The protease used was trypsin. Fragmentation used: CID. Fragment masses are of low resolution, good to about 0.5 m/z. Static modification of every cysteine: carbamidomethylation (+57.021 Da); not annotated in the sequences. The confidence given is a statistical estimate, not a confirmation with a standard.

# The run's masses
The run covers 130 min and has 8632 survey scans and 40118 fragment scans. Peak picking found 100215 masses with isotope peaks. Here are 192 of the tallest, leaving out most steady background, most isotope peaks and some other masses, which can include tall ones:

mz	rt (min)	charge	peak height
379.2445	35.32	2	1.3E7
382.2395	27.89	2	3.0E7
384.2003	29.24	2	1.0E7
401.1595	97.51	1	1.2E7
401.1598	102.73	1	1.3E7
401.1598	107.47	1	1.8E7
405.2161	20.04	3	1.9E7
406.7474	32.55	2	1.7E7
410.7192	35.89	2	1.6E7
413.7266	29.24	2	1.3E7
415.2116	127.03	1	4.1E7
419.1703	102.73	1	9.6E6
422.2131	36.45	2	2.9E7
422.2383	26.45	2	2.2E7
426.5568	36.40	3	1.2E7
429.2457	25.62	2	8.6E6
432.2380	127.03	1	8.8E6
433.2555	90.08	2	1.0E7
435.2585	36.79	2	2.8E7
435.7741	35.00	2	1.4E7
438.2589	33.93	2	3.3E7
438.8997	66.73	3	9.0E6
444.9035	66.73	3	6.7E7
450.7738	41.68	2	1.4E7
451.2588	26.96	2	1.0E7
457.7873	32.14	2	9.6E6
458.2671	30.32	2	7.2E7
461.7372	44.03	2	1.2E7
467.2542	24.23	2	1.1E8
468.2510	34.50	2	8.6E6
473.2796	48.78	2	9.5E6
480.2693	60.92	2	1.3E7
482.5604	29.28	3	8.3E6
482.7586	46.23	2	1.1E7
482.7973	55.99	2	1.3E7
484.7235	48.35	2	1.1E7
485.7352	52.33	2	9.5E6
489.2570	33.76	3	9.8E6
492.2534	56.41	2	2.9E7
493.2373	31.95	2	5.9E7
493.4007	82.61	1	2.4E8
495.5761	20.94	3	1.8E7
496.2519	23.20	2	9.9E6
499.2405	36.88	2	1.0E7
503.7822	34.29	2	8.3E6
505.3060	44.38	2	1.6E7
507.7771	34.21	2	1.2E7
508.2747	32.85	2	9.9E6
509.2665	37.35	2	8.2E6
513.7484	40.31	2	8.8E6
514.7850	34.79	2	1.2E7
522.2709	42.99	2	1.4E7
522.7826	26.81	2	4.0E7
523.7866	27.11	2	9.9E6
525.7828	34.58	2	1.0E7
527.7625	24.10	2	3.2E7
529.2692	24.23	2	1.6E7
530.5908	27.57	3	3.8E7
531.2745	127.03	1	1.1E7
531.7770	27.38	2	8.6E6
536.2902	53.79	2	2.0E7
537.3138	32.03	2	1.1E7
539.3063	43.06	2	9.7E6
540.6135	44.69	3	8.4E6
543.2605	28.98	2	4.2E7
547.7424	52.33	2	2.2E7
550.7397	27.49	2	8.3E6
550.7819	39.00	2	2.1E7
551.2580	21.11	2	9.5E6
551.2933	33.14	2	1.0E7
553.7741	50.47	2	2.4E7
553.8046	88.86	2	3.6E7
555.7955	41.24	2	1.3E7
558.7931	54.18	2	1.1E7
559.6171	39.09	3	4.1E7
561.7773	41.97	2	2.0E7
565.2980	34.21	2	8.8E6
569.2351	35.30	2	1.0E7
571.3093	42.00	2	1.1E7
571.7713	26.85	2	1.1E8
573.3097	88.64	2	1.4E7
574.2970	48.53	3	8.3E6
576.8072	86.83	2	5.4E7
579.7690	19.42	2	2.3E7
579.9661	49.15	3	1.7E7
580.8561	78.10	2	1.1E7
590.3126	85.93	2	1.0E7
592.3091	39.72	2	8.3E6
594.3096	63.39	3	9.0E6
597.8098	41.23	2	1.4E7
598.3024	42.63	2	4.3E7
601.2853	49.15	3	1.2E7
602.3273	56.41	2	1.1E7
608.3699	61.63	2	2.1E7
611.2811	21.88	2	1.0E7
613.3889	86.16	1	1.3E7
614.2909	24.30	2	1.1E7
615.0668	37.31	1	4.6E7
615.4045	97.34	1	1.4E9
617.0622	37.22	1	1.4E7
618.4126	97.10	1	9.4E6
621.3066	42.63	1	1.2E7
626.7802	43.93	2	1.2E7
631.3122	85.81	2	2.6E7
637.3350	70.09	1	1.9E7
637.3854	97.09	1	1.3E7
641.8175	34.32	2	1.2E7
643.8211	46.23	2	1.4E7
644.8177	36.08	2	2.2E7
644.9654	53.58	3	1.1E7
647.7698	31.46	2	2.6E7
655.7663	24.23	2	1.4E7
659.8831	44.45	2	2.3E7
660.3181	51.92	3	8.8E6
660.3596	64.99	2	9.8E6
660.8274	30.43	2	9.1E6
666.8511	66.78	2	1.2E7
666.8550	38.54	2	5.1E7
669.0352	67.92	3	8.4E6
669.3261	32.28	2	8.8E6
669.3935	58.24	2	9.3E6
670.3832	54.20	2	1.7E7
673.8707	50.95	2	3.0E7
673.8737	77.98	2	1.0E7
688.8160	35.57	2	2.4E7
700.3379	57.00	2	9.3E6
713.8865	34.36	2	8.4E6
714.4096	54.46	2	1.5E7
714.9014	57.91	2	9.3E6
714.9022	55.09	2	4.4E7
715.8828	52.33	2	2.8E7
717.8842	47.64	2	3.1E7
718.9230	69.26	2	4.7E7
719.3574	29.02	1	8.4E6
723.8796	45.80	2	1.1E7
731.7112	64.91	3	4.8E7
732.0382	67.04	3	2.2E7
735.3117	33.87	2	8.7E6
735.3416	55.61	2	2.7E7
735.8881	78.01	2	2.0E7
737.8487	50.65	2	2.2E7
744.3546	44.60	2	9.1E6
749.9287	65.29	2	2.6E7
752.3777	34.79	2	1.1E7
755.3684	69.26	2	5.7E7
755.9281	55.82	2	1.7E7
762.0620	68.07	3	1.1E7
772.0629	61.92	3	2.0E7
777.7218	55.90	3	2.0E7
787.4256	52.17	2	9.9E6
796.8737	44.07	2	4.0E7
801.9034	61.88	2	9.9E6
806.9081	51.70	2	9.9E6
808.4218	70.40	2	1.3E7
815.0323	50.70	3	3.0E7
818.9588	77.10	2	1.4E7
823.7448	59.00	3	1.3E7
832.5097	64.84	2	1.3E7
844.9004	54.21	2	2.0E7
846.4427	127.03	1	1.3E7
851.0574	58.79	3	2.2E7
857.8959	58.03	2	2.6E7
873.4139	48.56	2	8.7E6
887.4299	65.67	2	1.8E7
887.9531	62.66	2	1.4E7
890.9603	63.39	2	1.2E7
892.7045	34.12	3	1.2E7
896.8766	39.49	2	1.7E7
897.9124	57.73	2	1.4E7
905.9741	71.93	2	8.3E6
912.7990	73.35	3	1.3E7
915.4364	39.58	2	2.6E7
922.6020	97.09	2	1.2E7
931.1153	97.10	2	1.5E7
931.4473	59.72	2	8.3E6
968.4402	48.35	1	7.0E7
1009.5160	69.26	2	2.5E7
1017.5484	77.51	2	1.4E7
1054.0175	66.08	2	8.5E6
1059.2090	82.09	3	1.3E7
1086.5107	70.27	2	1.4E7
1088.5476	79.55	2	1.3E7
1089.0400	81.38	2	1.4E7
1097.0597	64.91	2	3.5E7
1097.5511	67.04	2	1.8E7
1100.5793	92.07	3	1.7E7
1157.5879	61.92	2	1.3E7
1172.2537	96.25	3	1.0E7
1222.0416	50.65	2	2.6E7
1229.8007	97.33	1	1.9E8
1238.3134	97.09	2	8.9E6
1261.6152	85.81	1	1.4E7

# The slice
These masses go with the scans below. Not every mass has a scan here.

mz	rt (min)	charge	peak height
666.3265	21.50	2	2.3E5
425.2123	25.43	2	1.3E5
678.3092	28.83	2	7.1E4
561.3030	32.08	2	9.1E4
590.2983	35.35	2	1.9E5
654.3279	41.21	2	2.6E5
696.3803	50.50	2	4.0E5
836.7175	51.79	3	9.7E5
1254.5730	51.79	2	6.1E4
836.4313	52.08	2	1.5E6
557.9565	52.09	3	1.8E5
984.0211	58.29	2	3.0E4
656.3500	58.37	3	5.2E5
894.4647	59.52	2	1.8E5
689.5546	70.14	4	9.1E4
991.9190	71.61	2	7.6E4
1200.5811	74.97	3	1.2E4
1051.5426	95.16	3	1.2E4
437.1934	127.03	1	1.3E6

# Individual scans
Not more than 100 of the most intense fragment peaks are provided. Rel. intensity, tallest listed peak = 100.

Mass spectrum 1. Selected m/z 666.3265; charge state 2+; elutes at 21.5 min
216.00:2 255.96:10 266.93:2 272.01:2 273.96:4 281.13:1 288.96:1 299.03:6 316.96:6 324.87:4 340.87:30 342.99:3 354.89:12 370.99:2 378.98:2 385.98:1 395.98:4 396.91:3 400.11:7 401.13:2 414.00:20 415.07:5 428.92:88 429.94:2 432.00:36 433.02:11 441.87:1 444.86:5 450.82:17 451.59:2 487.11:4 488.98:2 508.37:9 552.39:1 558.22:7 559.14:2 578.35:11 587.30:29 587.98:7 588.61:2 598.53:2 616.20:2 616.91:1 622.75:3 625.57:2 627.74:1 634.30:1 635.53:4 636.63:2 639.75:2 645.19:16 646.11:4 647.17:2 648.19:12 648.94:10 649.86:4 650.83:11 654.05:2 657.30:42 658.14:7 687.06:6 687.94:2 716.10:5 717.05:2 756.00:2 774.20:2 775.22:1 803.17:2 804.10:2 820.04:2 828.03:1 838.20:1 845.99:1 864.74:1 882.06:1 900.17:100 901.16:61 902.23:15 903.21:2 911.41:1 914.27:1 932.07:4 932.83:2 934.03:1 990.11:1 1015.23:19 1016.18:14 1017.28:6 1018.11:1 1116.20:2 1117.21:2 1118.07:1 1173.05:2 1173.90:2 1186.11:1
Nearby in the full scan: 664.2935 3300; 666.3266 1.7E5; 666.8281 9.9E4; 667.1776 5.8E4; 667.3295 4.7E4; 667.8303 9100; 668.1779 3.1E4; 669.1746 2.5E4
Annotated peaks:
| m/z | ion |
|---|---|
| 342.99 | y_3 |
| 400.11 | y_4 |
| 487.11 | y_5 |
| 558.22 | y_6 |
| 645.19 | y_7 |
| 803.17 | y_9 |
| 900.17 | y_10 |
| 450.82 | y_10(2+) |
| 1015.23 | y_11 |
| 508.37 | y_11(2+) |
| 587.30 | y_13(2+) |
| 622.75 | y_14(2+) |
| 216.00 | b_3 |
| 316.96 | b_4 |
| 432.00 | b_5 |
| 616.20 | b_7 |
| 687.06 | b_8 |
| 774.20 | b_9 |
| 578.35 | y_13-H2O(2+) |
| 299.03 | b_4-H2O |
| 414.00 | b_5-H2O |
| 657.30 | precursor-H2O(2+) |
| 401.13 | y_4 13C |
| 415.07 | b_5-H2O 13C |
| 433.02 | b_5 13C |
| 559.14 | y_6 13C |
| 646.11 | y_7 13C |
| 687.94 | b_8 13C |
| 775.22 | b_9 13C |
| 901.16 | y_10 13C |
| 1016.18 | y_11 13C |
Candidate: SAGTDPSASASGPVK
Certainty: almost certain, 99%

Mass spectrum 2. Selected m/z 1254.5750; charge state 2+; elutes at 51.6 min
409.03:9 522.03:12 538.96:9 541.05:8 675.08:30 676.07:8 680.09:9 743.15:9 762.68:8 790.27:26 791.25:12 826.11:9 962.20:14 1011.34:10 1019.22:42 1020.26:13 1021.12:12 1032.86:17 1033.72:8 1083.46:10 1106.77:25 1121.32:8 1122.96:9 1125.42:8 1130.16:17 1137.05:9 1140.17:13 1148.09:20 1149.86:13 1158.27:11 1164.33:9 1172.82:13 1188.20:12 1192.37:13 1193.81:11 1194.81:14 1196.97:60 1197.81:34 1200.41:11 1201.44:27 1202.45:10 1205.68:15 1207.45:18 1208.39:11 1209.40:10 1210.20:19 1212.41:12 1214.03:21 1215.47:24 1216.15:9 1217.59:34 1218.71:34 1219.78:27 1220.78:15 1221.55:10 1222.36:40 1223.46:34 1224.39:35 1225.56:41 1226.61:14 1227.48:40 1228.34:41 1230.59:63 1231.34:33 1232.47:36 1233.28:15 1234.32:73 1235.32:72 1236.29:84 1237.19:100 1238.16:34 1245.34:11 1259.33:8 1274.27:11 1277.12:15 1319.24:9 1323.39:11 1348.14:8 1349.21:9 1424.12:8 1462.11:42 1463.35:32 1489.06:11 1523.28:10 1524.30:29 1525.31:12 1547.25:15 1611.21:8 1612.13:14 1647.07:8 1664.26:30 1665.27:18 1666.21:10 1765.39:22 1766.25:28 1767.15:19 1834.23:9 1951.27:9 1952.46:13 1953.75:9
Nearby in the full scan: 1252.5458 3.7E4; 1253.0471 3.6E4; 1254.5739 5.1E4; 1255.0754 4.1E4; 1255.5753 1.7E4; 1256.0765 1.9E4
Annotated peaks:
| m/z | ion |
|---|---|
| 675.08 | y_6 |
| 790.27 | y_7 |
| 962.20 | y_9 |
| 1019.22 | y_10 |
| 1148.09 | y_11 |
| 1277.12 | y_12 |
| 1664.26 | y_16 |
| 1765.39 | y_17 |
| 1032.86 | y_19(2+) |
| 1083.46 | y_20(2+) |
| 1196.97 | y_22(2+) |
| 743.15 | b_6 |
| 1231.34 | b_11 |
| 1259.33 | y_12-H2O |
| 538.96 | b_5-H2O |
| 826.11 | b_7-H2O |
| 1245.34 | precursor-H2O(2+) |
| 676.07 | y_6 13C |
| 791.25 | y_7 13C |
| 1020.26 | y_10 13C |
| 1665.27 | y_16 13C |
| 1766.25 | y_17 13C |
Candidate: DNLTLWTSDNAEEGGDDIKETGK
Certainty: almost certain, 99%

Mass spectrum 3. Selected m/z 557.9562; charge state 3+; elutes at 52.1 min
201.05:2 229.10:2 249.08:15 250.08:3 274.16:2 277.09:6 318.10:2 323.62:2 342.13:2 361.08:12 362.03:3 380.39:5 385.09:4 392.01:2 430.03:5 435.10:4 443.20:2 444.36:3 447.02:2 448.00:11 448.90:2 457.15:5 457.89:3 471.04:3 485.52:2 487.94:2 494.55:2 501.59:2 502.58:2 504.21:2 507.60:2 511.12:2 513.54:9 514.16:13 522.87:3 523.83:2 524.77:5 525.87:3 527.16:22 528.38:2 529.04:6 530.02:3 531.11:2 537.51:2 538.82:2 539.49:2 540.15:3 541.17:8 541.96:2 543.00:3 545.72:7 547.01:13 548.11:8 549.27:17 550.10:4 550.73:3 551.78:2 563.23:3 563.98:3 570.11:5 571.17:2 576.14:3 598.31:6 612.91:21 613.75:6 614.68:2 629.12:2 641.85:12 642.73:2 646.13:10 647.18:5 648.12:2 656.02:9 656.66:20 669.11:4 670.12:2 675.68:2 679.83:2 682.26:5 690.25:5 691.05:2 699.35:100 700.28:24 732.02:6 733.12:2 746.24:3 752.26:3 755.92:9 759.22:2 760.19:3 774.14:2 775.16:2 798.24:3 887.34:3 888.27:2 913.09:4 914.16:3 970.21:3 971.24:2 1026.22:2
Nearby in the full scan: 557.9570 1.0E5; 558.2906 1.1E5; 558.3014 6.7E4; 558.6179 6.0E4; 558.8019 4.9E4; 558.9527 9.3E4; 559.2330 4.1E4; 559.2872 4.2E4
Annotated peaks:
| m/z | ion |
|---|---|
| 361.08 | y_3 |
| 448.00 | y_4 |
| 547.01 | y_5 |
| 646.13 | y_6 |
| 759.22 | y_7 |
| 514.16 | b_9(2+) |
| 612.91 | b_11(2+) |
| 656.66 | b_12(2+) |
| 362.03 | y_3 13C |
| 448.90 | y_4 13C |
| 647.18 | y_6 13C |
Candidate: VQLEDDNVLVVSGER
Certainty: highly likely, 90%

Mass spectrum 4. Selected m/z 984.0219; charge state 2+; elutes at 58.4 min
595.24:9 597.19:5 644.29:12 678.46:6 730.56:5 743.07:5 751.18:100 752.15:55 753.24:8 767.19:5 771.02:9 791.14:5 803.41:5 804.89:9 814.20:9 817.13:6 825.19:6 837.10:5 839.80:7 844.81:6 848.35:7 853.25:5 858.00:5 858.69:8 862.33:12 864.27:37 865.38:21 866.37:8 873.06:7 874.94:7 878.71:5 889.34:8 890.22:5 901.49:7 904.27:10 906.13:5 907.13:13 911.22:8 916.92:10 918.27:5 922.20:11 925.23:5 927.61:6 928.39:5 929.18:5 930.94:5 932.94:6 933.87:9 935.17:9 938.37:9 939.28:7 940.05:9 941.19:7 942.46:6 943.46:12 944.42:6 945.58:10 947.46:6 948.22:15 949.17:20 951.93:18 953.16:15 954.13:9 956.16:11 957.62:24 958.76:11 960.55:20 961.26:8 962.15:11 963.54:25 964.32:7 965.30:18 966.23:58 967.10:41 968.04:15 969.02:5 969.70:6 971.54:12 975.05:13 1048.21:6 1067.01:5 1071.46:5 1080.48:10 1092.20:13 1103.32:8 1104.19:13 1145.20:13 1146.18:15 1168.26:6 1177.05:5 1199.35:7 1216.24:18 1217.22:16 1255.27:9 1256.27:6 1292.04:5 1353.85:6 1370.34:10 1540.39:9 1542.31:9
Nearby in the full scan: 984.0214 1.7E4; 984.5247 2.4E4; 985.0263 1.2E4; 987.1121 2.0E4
Annotated peaks:
| m/z | ion |
|---|---|
| 751.18 | y_6 |
| 864.27 | y_7 |
| 1092.20 | y_9 |
| 1255.27 | y_10 |
| 1370.34 | y_11 |
| 1540.39 | y_13 |
| 948.22 | y_17(2+) |
| 597.19 | b_7 |
| 1103.32 | b_11 |
| 1216.24 | b_12 |
| 961.26 | y_8-H2O |
| 1199.35 | b_12-NH3 |
| 975.05 | precursor-H2O(2+) |
| 752.15 | y_6 13C |
| 865.38 | y_7 13C |
| 1217.22 | b_12 13C |
| 1256.27 | y_10 13C |
Candidate: AAQGVGLDYLDIPHTQIR
Certainty: highly likely, 90%

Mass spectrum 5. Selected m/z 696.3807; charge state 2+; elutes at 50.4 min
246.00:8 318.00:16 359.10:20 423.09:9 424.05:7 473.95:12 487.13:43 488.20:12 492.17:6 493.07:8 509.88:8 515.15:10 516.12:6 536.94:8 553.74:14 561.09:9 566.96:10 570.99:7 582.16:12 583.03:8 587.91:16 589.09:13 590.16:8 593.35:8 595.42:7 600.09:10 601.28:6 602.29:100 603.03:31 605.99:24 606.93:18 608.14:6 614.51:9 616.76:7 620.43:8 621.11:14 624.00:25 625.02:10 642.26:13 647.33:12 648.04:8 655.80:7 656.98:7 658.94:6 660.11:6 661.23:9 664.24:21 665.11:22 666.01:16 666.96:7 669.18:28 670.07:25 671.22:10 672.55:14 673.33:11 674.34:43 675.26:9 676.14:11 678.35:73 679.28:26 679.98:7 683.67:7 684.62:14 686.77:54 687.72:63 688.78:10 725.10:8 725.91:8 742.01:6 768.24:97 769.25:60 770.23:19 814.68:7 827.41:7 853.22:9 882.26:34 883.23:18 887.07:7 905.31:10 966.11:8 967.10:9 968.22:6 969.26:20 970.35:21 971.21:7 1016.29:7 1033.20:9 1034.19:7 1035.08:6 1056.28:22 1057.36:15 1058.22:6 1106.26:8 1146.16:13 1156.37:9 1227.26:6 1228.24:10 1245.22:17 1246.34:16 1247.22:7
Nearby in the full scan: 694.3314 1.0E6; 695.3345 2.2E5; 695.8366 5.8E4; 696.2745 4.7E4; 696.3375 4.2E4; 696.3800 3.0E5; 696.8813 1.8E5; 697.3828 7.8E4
Annotated peaks:
| m/z | ion |
|---|---|
| 246.00 | y_2 |
| 359.10 | y_3 |
| 487.13 | y_4 |
| 600.09 | y_5 |
| 768.24 | y_7 |
| 882.26 | y_8 |
| 969.26 | y_9 |
| 1056.28 | y_10 |
| 602.29 | y_11(2+) |
| 423.09 | b_4 |
| 509.88 | b_5 |
| 624.00 | b_6 |
| 905.31 | b_9 |
| 1033.20 | b_10 |
| 1146.16 | b_11 |
| 1245.22 | b_12 |
| 582.16 | y_5-H2O |
| 318.00 | b_3-H2O |
| 492.17 | b_5-H2O |
| 605.99 | b_6-H2O |
| 887.07 | b_9-H2O |
| 1016.29 | b_10-NH3 |
| 1227.26 | b_12-H2O |
| 488.20 | y_4 13C |
| 625.02 | b_6 13C |
| 769.25 | y_7 13C |
| 883.23 | y_8 13C |
| 1034.19 | b_10 13C |
| 1057.36 | y_10 13C |
| 1246.34 | b_12 13C |
Candidate: STFSSNPALQIVK
Certainty: almost certain, 99%

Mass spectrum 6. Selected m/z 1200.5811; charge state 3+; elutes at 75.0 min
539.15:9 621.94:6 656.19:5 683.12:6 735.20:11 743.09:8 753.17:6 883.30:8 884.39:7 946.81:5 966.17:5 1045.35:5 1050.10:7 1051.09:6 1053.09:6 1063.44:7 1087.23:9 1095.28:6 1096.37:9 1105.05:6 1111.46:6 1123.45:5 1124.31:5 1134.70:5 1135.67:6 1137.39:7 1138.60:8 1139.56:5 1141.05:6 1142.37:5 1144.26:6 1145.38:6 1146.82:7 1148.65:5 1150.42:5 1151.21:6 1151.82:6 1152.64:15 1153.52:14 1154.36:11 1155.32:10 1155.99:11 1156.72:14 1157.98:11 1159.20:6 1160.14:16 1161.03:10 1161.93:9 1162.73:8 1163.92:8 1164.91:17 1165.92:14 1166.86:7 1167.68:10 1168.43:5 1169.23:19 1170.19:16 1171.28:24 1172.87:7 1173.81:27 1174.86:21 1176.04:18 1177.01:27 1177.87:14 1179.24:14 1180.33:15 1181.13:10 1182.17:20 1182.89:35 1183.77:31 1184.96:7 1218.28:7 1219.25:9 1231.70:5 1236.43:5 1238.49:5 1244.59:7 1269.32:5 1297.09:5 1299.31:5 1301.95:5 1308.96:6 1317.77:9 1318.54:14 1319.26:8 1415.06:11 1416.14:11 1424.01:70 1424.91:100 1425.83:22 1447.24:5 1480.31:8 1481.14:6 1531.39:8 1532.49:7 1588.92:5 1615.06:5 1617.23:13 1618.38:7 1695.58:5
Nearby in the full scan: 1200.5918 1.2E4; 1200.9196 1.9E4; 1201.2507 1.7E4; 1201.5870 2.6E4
Annotated peaks:
| m/z | ion |
|---|---|
| 883.30 | y_9 |
| 1096.37 | y_11 |
| 1182.89 | y_21(2+) |
| 1318.54 | y_24(2+) |
| 1424.01 | y_26(2+) |
| 1531.39 | y_28(2+) |
| 1588.92 | y_29(2+) |
| 1617.23 | y_30(2+) |
| 539.15 | b_6 |
Candidate: PIGVGDTIPDGTLPYFDENDQMQNVSIHSLAAGK
Certainty: highly likely, 90%

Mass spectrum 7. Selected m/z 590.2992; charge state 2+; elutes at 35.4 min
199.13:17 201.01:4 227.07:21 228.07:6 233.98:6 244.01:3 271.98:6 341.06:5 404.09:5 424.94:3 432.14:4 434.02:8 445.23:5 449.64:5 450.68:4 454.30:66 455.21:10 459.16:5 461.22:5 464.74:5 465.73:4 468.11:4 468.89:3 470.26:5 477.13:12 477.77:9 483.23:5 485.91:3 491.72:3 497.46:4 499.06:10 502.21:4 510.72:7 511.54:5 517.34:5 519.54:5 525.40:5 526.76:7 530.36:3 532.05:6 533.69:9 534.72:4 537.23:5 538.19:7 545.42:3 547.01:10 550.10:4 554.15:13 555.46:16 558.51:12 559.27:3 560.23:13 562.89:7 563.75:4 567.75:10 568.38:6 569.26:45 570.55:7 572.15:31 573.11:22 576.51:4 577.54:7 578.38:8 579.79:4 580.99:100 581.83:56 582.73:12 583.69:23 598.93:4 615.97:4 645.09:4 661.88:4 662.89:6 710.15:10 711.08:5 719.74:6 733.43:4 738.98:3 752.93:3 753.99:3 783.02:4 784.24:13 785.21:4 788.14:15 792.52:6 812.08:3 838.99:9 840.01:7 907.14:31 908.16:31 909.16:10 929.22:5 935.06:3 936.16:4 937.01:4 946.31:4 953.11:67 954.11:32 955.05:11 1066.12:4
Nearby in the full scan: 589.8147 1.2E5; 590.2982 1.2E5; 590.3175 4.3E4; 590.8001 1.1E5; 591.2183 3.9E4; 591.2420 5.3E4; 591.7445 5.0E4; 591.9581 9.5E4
Annotated peaks:
| m/z | ion |
|---|---|
| 233.98 | y_2 |
| 434.02 | y_4 |
| 710.15 | y_6 |
| 838.99 | y_7 |
| 953.11 | y_8 |
| 477.13 | y_8(2+) |
| 533.69 | y_9(2+) |
| 227.07 | b_2 |
| 341.06 | b_3 |
| 598.93 | b_5 |
| 946.31 | b_8 |
| 936.16 | y_8-NH3 |
| 929.22 | b_8-NH3 |
| 199.13 | a_2 |
| 711.08 | y_6 13C |
| 954.11 | y_8 13C |
Candidate: ILNEEFEASK
Certainty: almost certain, 99%

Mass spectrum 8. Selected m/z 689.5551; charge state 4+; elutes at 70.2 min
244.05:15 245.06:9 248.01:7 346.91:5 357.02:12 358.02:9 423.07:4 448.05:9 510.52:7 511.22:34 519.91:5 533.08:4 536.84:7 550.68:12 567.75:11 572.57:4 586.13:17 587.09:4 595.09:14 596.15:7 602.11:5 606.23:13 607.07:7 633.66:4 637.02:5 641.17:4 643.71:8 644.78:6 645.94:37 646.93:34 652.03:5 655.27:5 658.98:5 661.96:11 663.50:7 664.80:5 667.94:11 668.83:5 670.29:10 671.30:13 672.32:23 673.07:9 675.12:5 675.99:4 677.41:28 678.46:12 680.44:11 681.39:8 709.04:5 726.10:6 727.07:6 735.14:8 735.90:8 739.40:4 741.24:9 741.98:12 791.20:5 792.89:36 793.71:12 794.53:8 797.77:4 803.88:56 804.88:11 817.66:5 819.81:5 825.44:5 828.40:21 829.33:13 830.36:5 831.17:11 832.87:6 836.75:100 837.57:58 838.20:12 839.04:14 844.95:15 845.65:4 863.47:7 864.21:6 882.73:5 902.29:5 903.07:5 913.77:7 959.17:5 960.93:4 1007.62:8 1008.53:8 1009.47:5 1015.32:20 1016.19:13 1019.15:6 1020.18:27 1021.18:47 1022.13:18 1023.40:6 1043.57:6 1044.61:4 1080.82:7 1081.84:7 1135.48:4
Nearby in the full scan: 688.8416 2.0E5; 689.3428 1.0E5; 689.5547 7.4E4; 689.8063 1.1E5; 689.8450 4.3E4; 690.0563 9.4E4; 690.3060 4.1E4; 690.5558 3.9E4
Annotated peaks:
| m/z | ion |
|---|---|
| 448.05 | y_3 |
| 595.09 | y_4 |
| 792.89 | y_12(2+) |
| 828.40 | y_13(2+) |
| 1043.57 | y_17(2+) |
| 741.98 | y_18(3+) |
| 803.88 | y_19(3+) |
| 836.75 | y_20(3+) |
| 248.01 | b_2 |
| 533.08 | b_4 |
| 670.29 | b_5 |
| 741.24 | b_6 |
| 550.68 | b_9(2+) |
| 643.71 | b_11(2+) |
| 1015.32 | b_17(2+) |
| 677.41 | b_17(3+) |
| 596.15 | y_4 13C |
Candidate: SCVWHAPDFADEELKDEMFCIR
Certainty: almost certain, 99%

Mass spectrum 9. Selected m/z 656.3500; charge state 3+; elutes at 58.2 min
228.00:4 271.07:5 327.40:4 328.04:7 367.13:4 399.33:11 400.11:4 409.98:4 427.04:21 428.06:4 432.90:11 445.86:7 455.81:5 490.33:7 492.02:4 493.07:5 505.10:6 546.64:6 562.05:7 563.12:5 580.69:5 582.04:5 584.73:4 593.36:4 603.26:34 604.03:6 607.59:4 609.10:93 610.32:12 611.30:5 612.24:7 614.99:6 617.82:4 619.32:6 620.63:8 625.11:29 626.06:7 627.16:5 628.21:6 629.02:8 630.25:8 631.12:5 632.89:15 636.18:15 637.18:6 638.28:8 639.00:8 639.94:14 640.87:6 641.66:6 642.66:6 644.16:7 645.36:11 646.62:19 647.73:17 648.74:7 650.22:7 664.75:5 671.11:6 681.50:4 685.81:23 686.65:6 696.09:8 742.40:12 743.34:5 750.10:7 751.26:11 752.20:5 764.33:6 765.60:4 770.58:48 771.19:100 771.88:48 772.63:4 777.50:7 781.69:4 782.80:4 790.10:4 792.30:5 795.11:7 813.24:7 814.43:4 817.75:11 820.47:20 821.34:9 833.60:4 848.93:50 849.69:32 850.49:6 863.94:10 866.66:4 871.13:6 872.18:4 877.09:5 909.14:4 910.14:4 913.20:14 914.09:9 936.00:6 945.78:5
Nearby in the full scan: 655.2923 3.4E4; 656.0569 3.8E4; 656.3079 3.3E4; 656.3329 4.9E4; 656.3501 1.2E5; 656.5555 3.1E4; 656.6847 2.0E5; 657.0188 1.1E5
Annotated peaks:
| m/z | ion |
|---|---|
| 751.26 | y_6 |
| 432.90 | y_7(2+) |
| 685.81 | y_11(2+) |
| 742.40 | y_12(2+) |
| 771.19 | y_13(2+) |
| 820.47 | y_14(2+) |
| 848.93 | y_15(2+) |
| 913.20 | y_16(2+) |
| 632.89 | y_17(3+) |
| 427.04 | b_5 |
| 399.33 | y_3-NH3 or a_5 |
| 609.10 | b_12(2+) or y_16(3+) |
| 428.06 | b_5 13C |
| 752.20 | y_6 13C |
Candidate: AAQGVGLDYLDIPHTQIR
Certainty: almost certain, 99%

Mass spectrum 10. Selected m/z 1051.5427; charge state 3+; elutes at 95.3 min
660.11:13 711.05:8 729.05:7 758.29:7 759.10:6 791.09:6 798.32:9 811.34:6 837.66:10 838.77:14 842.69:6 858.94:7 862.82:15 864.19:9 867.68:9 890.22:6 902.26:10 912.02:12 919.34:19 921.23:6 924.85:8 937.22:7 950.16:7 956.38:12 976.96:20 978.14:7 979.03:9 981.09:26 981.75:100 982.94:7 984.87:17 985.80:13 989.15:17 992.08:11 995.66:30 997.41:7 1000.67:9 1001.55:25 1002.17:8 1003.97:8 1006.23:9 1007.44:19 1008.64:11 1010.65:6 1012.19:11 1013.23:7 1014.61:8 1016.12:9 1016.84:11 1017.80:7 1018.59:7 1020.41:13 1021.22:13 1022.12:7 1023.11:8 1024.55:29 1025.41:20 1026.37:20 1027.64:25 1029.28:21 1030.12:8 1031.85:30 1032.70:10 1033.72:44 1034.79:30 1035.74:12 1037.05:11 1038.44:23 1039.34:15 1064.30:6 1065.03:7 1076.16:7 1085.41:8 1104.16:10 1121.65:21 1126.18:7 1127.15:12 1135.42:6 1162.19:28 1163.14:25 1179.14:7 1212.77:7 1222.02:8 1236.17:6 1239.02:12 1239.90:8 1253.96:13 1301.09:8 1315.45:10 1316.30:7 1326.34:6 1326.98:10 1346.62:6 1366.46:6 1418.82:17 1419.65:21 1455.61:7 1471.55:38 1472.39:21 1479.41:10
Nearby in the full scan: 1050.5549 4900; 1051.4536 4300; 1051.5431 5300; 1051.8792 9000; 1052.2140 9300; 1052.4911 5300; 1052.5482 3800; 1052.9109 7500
Annotated peaks:
| m/z | ion |
|---|---|
| 1065.03 | y_19(2+) |
| 1121.65 | y_20(2+) |
| 798.32 | b_7 |
| 1024.55 | b_9 |
| 995.66 | b_17(2+) |
| 1326.98 | b_23(2+) |
| 1418.82 | b_25(2+) |
| 1025.41 | b_9 13C |
Candidate: IINELQSLIQYYCGPVVSCSDIVALAAR
Certainty: highly likely, 90%

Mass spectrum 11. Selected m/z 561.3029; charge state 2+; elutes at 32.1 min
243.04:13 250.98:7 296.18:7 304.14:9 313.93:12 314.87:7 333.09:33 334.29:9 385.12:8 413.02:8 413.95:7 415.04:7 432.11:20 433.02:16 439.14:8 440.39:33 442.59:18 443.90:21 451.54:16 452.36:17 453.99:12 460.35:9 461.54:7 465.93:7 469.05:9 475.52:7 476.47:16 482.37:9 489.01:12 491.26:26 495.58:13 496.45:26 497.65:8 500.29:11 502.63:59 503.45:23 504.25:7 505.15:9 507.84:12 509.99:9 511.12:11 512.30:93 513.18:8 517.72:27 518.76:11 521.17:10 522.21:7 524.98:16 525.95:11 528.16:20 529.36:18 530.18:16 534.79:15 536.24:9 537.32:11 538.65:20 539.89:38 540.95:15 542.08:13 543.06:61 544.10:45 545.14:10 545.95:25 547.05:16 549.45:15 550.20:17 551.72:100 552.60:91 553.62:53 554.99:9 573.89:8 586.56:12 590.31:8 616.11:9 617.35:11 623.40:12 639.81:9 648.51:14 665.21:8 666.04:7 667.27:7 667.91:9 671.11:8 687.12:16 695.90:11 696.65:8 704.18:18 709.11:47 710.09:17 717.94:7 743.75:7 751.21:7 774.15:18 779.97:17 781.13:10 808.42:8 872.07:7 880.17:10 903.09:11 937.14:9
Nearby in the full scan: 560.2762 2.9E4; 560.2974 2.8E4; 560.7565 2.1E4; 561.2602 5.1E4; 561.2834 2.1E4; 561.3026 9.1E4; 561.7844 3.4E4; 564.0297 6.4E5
Annotated peaks: -
Candidate: no confident match

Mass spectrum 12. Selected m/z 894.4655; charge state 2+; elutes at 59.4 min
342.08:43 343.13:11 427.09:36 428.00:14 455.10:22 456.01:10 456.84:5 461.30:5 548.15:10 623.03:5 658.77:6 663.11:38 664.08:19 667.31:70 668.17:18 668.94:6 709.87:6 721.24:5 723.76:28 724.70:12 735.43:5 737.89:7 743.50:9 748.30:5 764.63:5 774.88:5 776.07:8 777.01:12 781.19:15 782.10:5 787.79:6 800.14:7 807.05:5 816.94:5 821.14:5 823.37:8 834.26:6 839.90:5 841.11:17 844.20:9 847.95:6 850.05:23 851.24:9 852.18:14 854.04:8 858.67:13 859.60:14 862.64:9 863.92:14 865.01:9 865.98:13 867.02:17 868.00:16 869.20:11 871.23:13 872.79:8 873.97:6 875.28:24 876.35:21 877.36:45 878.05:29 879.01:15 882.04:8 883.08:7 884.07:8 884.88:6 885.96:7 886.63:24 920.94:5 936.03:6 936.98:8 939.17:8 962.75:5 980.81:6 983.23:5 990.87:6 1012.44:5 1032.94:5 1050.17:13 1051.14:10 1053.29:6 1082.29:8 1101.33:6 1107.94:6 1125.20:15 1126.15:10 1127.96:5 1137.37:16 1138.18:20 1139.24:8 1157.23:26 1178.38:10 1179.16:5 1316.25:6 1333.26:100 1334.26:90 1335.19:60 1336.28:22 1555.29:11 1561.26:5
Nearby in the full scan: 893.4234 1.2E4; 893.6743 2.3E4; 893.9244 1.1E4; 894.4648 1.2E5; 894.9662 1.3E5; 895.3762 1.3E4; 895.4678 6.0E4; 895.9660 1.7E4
Annotated peaks:
| m/z | ion |
|---|---|
| 548.15 | y_5 |
| 663.11 | y_6 |
| 1050.17 | y_9 |
| 1137.37 | y_10 |
| 667.31 | y_12(2+) |
| 723.76 | y_13(2+) |
| 781.19 | y_14(2+) |
| 342.08 | b_3 |
| 455.10 | b_4 |
| 852.18 | b_8 |
| 1012.44 | b_9 |
| 834.26 | b_8-H2O |
| 427.09 | a_4 |
| 664.08 | y_6 13C |
| 1051.14 | y_9 13C |
Candidate: LIDIPVSNCLN[Deamidated]SNISK
Certainty: highly likely, 85%
Alternative assignments: LIDIPVSNCLNSN[Deamidated]ISK (less likely, 10%)

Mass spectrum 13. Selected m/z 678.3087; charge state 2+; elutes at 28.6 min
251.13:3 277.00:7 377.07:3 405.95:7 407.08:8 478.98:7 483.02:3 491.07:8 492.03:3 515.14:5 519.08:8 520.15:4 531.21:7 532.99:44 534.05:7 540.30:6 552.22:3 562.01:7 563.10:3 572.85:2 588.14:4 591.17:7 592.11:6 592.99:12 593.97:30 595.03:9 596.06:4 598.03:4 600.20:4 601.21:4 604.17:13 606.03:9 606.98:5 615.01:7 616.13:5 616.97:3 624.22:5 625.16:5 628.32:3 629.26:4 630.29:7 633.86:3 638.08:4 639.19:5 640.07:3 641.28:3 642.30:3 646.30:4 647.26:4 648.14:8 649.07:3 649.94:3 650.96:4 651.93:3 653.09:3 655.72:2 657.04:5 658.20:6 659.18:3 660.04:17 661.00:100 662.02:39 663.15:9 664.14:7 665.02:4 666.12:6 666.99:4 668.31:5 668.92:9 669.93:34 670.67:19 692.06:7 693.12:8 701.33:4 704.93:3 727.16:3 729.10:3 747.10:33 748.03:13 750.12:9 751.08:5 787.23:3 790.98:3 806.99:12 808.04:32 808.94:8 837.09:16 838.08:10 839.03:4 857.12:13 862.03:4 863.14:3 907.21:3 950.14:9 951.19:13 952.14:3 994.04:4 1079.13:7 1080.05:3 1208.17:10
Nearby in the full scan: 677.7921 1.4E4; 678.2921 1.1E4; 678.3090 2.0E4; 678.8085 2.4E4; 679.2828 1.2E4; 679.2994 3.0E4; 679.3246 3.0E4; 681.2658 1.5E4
Annotated peaks:
| m/z | ion |
|---|---|
| 377.07 | y_3 |
| 562.01 | y_5 |
| 750.12 | y_7 |
| 837.09 | y_8 |
| 950.14 | y_9 |
| 1208.17 | y_11 |
| 277.00 | b_2 |
| 405.95 | b_3 |
| 519.08 | b_4 |
| 606.03 | b_5 |
| 693.12 | b_6 |
| 588.14 | b_5-H2O |
| 951.19 | a_9 |
| 491.07 | y_4 or a_4 |
| 668.92 | precursor-H2O(2+) |
| 669.93 | precursor-NH3(2+) |
| 563.10 | y_5 13C |
| 751.08 | y_7 13C |
| 838.08 | y_8 13C |
Candidate: FEELSSTANSDR
Certainty: almost certain, 99%

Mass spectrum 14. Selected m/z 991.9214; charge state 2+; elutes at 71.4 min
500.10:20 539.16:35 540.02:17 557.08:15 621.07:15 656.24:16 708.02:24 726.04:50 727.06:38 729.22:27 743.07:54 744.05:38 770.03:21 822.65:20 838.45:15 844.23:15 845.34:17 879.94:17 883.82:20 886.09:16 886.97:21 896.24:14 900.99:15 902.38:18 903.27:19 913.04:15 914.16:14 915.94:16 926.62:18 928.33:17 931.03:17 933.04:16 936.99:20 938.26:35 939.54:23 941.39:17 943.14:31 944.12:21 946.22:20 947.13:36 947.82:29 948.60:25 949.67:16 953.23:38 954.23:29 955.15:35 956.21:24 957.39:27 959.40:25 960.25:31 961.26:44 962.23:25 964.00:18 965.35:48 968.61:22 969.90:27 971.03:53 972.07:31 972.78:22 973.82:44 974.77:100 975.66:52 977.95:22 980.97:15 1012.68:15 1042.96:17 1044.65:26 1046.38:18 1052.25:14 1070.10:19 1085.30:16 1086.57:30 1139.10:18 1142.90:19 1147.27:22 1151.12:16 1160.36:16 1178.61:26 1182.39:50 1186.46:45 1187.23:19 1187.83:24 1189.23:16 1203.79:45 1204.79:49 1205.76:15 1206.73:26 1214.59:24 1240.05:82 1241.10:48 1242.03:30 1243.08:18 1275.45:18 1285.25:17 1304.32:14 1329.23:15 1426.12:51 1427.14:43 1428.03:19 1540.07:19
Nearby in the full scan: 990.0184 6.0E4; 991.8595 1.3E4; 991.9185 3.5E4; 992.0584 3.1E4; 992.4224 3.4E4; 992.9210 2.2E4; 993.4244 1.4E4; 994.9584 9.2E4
Annotated peaks:
| m/z | ion |
|---|---|
| 708.02 | y_6 |
| 936.99 | y_8 |
| 1052.25 | y_9 |
| 1139.10 | y_10 |
| 1240.05 | y_11 |
| 1426.12 | y_12 |
| 557.08 | b_5 |
| 743.07 | b_6 |
| 844.23 | b_7 |
| 931.03 | b_8 |
| 1147.27 | b_10 |
| 1275.45 | b_11 |
| 726.04 | b_6-NH3 |
| 913.04 | b_8-H2O |
| 1241.10 | y_11 13C |
| 1427.14 | y_12 13C |
Candidate: DNLTLWTSDTQDQMDEA
Certainty: highly likely, 90%

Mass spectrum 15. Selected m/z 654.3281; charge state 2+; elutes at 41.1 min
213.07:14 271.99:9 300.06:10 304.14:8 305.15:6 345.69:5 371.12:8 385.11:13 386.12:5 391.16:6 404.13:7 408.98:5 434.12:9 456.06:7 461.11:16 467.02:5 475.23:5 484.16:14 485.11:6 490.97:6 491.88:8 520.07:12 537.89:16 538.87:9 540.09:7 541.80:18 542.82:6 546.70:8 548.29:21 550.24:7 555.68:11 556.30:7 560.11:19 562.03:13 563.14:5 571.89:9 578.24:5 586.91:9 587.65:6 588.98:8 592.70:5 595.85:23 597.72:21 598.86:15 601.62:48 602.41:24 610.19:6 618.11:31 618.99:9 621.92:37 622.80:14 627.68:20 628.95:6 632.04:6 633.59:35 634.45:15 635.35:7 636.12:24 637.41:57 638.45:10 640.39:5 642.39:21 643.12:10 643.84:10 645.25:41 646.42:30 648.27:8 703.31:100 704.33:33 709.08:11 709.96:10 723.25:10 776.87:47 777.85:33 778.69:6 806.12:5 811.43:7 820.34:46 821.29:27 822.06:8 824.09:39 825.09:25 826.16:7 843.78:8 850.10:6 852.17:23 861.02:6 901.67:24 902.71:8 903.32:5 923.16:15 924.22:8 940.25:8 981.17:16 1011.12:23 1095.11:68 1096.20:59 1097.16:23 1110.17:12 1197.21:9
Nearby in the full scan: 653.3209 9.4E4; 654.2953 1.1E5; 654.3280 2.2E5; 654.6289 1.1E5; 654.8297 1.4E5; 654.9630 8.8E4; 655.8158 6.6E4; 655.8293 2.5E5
Annotated peaks:
| m/z | ion |
|---|---|
| 434.12 | y_4 |
| 824.09 | y_7 |
| 548.29 | y_10(2+) |
| 213.07 | b_2 |
| 385.11 | b_4 |
| 484.16 | b_5 |
| 645.25 | precursor-H2O(2+) |
| 485.11 | b_5 13C |
| 825.09 | y_7 13C |
Candidate: LVGDVDFQEASK
Certainty: almost certain, 99%

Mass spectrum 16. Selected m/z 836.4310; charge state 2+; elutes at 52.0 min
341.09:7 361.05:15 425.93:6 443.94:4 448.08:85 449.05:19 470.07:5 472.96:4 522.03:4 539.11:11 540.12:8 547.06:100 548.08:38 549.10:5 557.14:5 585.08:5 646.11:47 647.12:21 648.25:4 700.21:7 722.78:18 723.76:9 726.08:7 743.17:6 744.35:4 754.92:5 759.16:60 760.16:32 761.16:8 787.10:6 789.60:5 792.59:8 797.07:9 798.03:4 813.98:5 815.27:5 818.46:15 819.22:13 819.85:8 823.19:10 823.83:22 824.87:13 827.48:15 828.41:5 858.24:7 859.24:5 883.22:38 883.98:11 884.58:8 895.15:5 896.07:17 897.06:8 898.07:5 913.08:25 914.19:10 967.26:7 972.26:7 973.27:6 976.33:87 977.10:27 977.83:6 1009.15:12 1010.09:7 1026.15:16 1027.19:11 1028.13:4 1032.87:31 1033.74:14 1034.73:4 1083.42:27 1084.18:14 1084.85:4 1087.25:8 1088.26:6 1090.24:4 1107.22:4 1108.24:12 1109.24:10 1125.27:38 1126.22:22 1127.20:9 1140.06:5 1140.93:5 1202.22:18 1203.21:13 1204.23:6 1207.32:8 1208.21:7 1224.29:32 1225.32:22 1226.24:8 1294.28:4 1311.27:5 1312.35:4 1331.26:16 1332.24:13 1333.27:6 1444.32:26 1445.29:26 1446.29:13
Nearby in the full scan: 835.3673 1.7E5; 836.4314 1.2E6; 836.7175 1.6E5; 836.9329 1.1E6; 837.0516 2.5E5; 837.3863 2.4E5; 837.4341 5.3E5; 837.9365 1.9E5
Same neutral mass as scan 3, in a different charge state and at about the same time. The peaks in common include that scan's y_3, y_4, y_5, y_6 and y_7.
Annotated peaks:
| m/z | ion |
|---|---|
| 361.05 | y_3 |
| 448.08 | y_4 |
| 547.06 | y_5 |
| 646.11 | y_6 |
| 759.16 | y_7 |
| 858.24 | y_8 |
| 972.26 | y_9 |
| 1087.25 | y_10 |
| 1202.22 | y_11 |
| 1331.26 | y_12 |
| 1444.32 | y_13 |
| 722.78 | y_13(2+) |
| 341.09 | b_3 |
| 470.07 | b_4 |
| 585.08 | b_5 |
| 700.21 | b_6 |
| 813.98 | b_7 |
| 913.08 | b_8 |
| 1026.15 | b_9 |
| 1125.27 | b_10 |
| 1224.29 | b_11 |
| 1311.27 | b_12 |
| 797.07 | b_7-NH3 |
| 895.15 | b_8-H2O |
| 896.07 | b_8-NH3 |
| 1009.15 | b_9-NH3 |
| 1107.22 | b_10-H2O |
| 1108.24 | b_10-NH3 |
| 1207.32 | b_11-NH3 |
| 1294.28 | b_12-NH3 |
| 557.14 | a_5 |
| 449.05 | y_4 13C |
| 548.08 | y_5 13C |
| 647.12 | y_6 13C |
| 760.16 | y_7 13C |
| 798.03 | b_7-NH3 13C |
| 859.24 | y_8 13C |
| 897.06 | b_8-NH3 13C |
| 914.19 | b_8 13C |
| 1010.09 | b_9-NH3 13C |
| 1027.19 | b_9 13C |
| 1088.26 | y_10 13C |
| 1109.24 | b_10-NH3 13C |
| 1126.22 | b_10 13C |
| 1203.21 | y_11 13C |
| 1208.21 | b_11-NH3 13C |
| 1225.32 | b_11 13C |
| 1312.35 | b_12 13C |
| 1332.24 | y_12 13C |
| 1445.29 | y_13 13C |
Candidate: VQLEDDNVLVVSGER
Certainty: almost certain, 99%

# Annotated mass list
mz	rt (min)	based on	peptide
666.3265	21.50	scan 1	SAGTDPSASASGPVK
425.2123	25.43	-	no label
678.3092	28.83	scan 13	FEELSSTANSDR
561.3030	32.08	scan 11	no label
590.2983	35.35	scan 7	ILNEEFEASK
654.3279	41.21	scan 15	LVGDVDFQEASK
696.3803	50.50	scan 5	STFSSNPALQIVK
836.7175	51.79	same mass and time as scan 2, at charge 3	DNLTLWTSDNAEEGGDDIKETGK
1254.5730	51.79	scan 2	DNLTLWTSDNAEEGGDDIKETGK
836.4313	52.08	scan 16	VQLEDDNVLVVSGER
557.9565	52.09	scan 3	VQLEDDNVLVVSGER
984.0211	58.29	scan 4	AAQGVGLDYLDIPHTQIR
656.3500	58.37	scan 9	AAQGVGLDYLDIPHTQIR
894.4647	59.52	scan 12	LIDIPVSNCLN[Deamidated]SNISK (site uncertain)
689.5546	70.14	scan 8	SCVWHAPDFADEELKDEMFCIR
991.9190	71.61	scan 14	DNLTLWTSDTQDQMDEA
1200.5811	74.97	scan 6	PIGVGDTIPDGTLPYFDENDQMQNVSIHSLAAGK
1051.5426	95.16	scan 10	IINELQSLIQYYCGPVVSCSDIVALAAR
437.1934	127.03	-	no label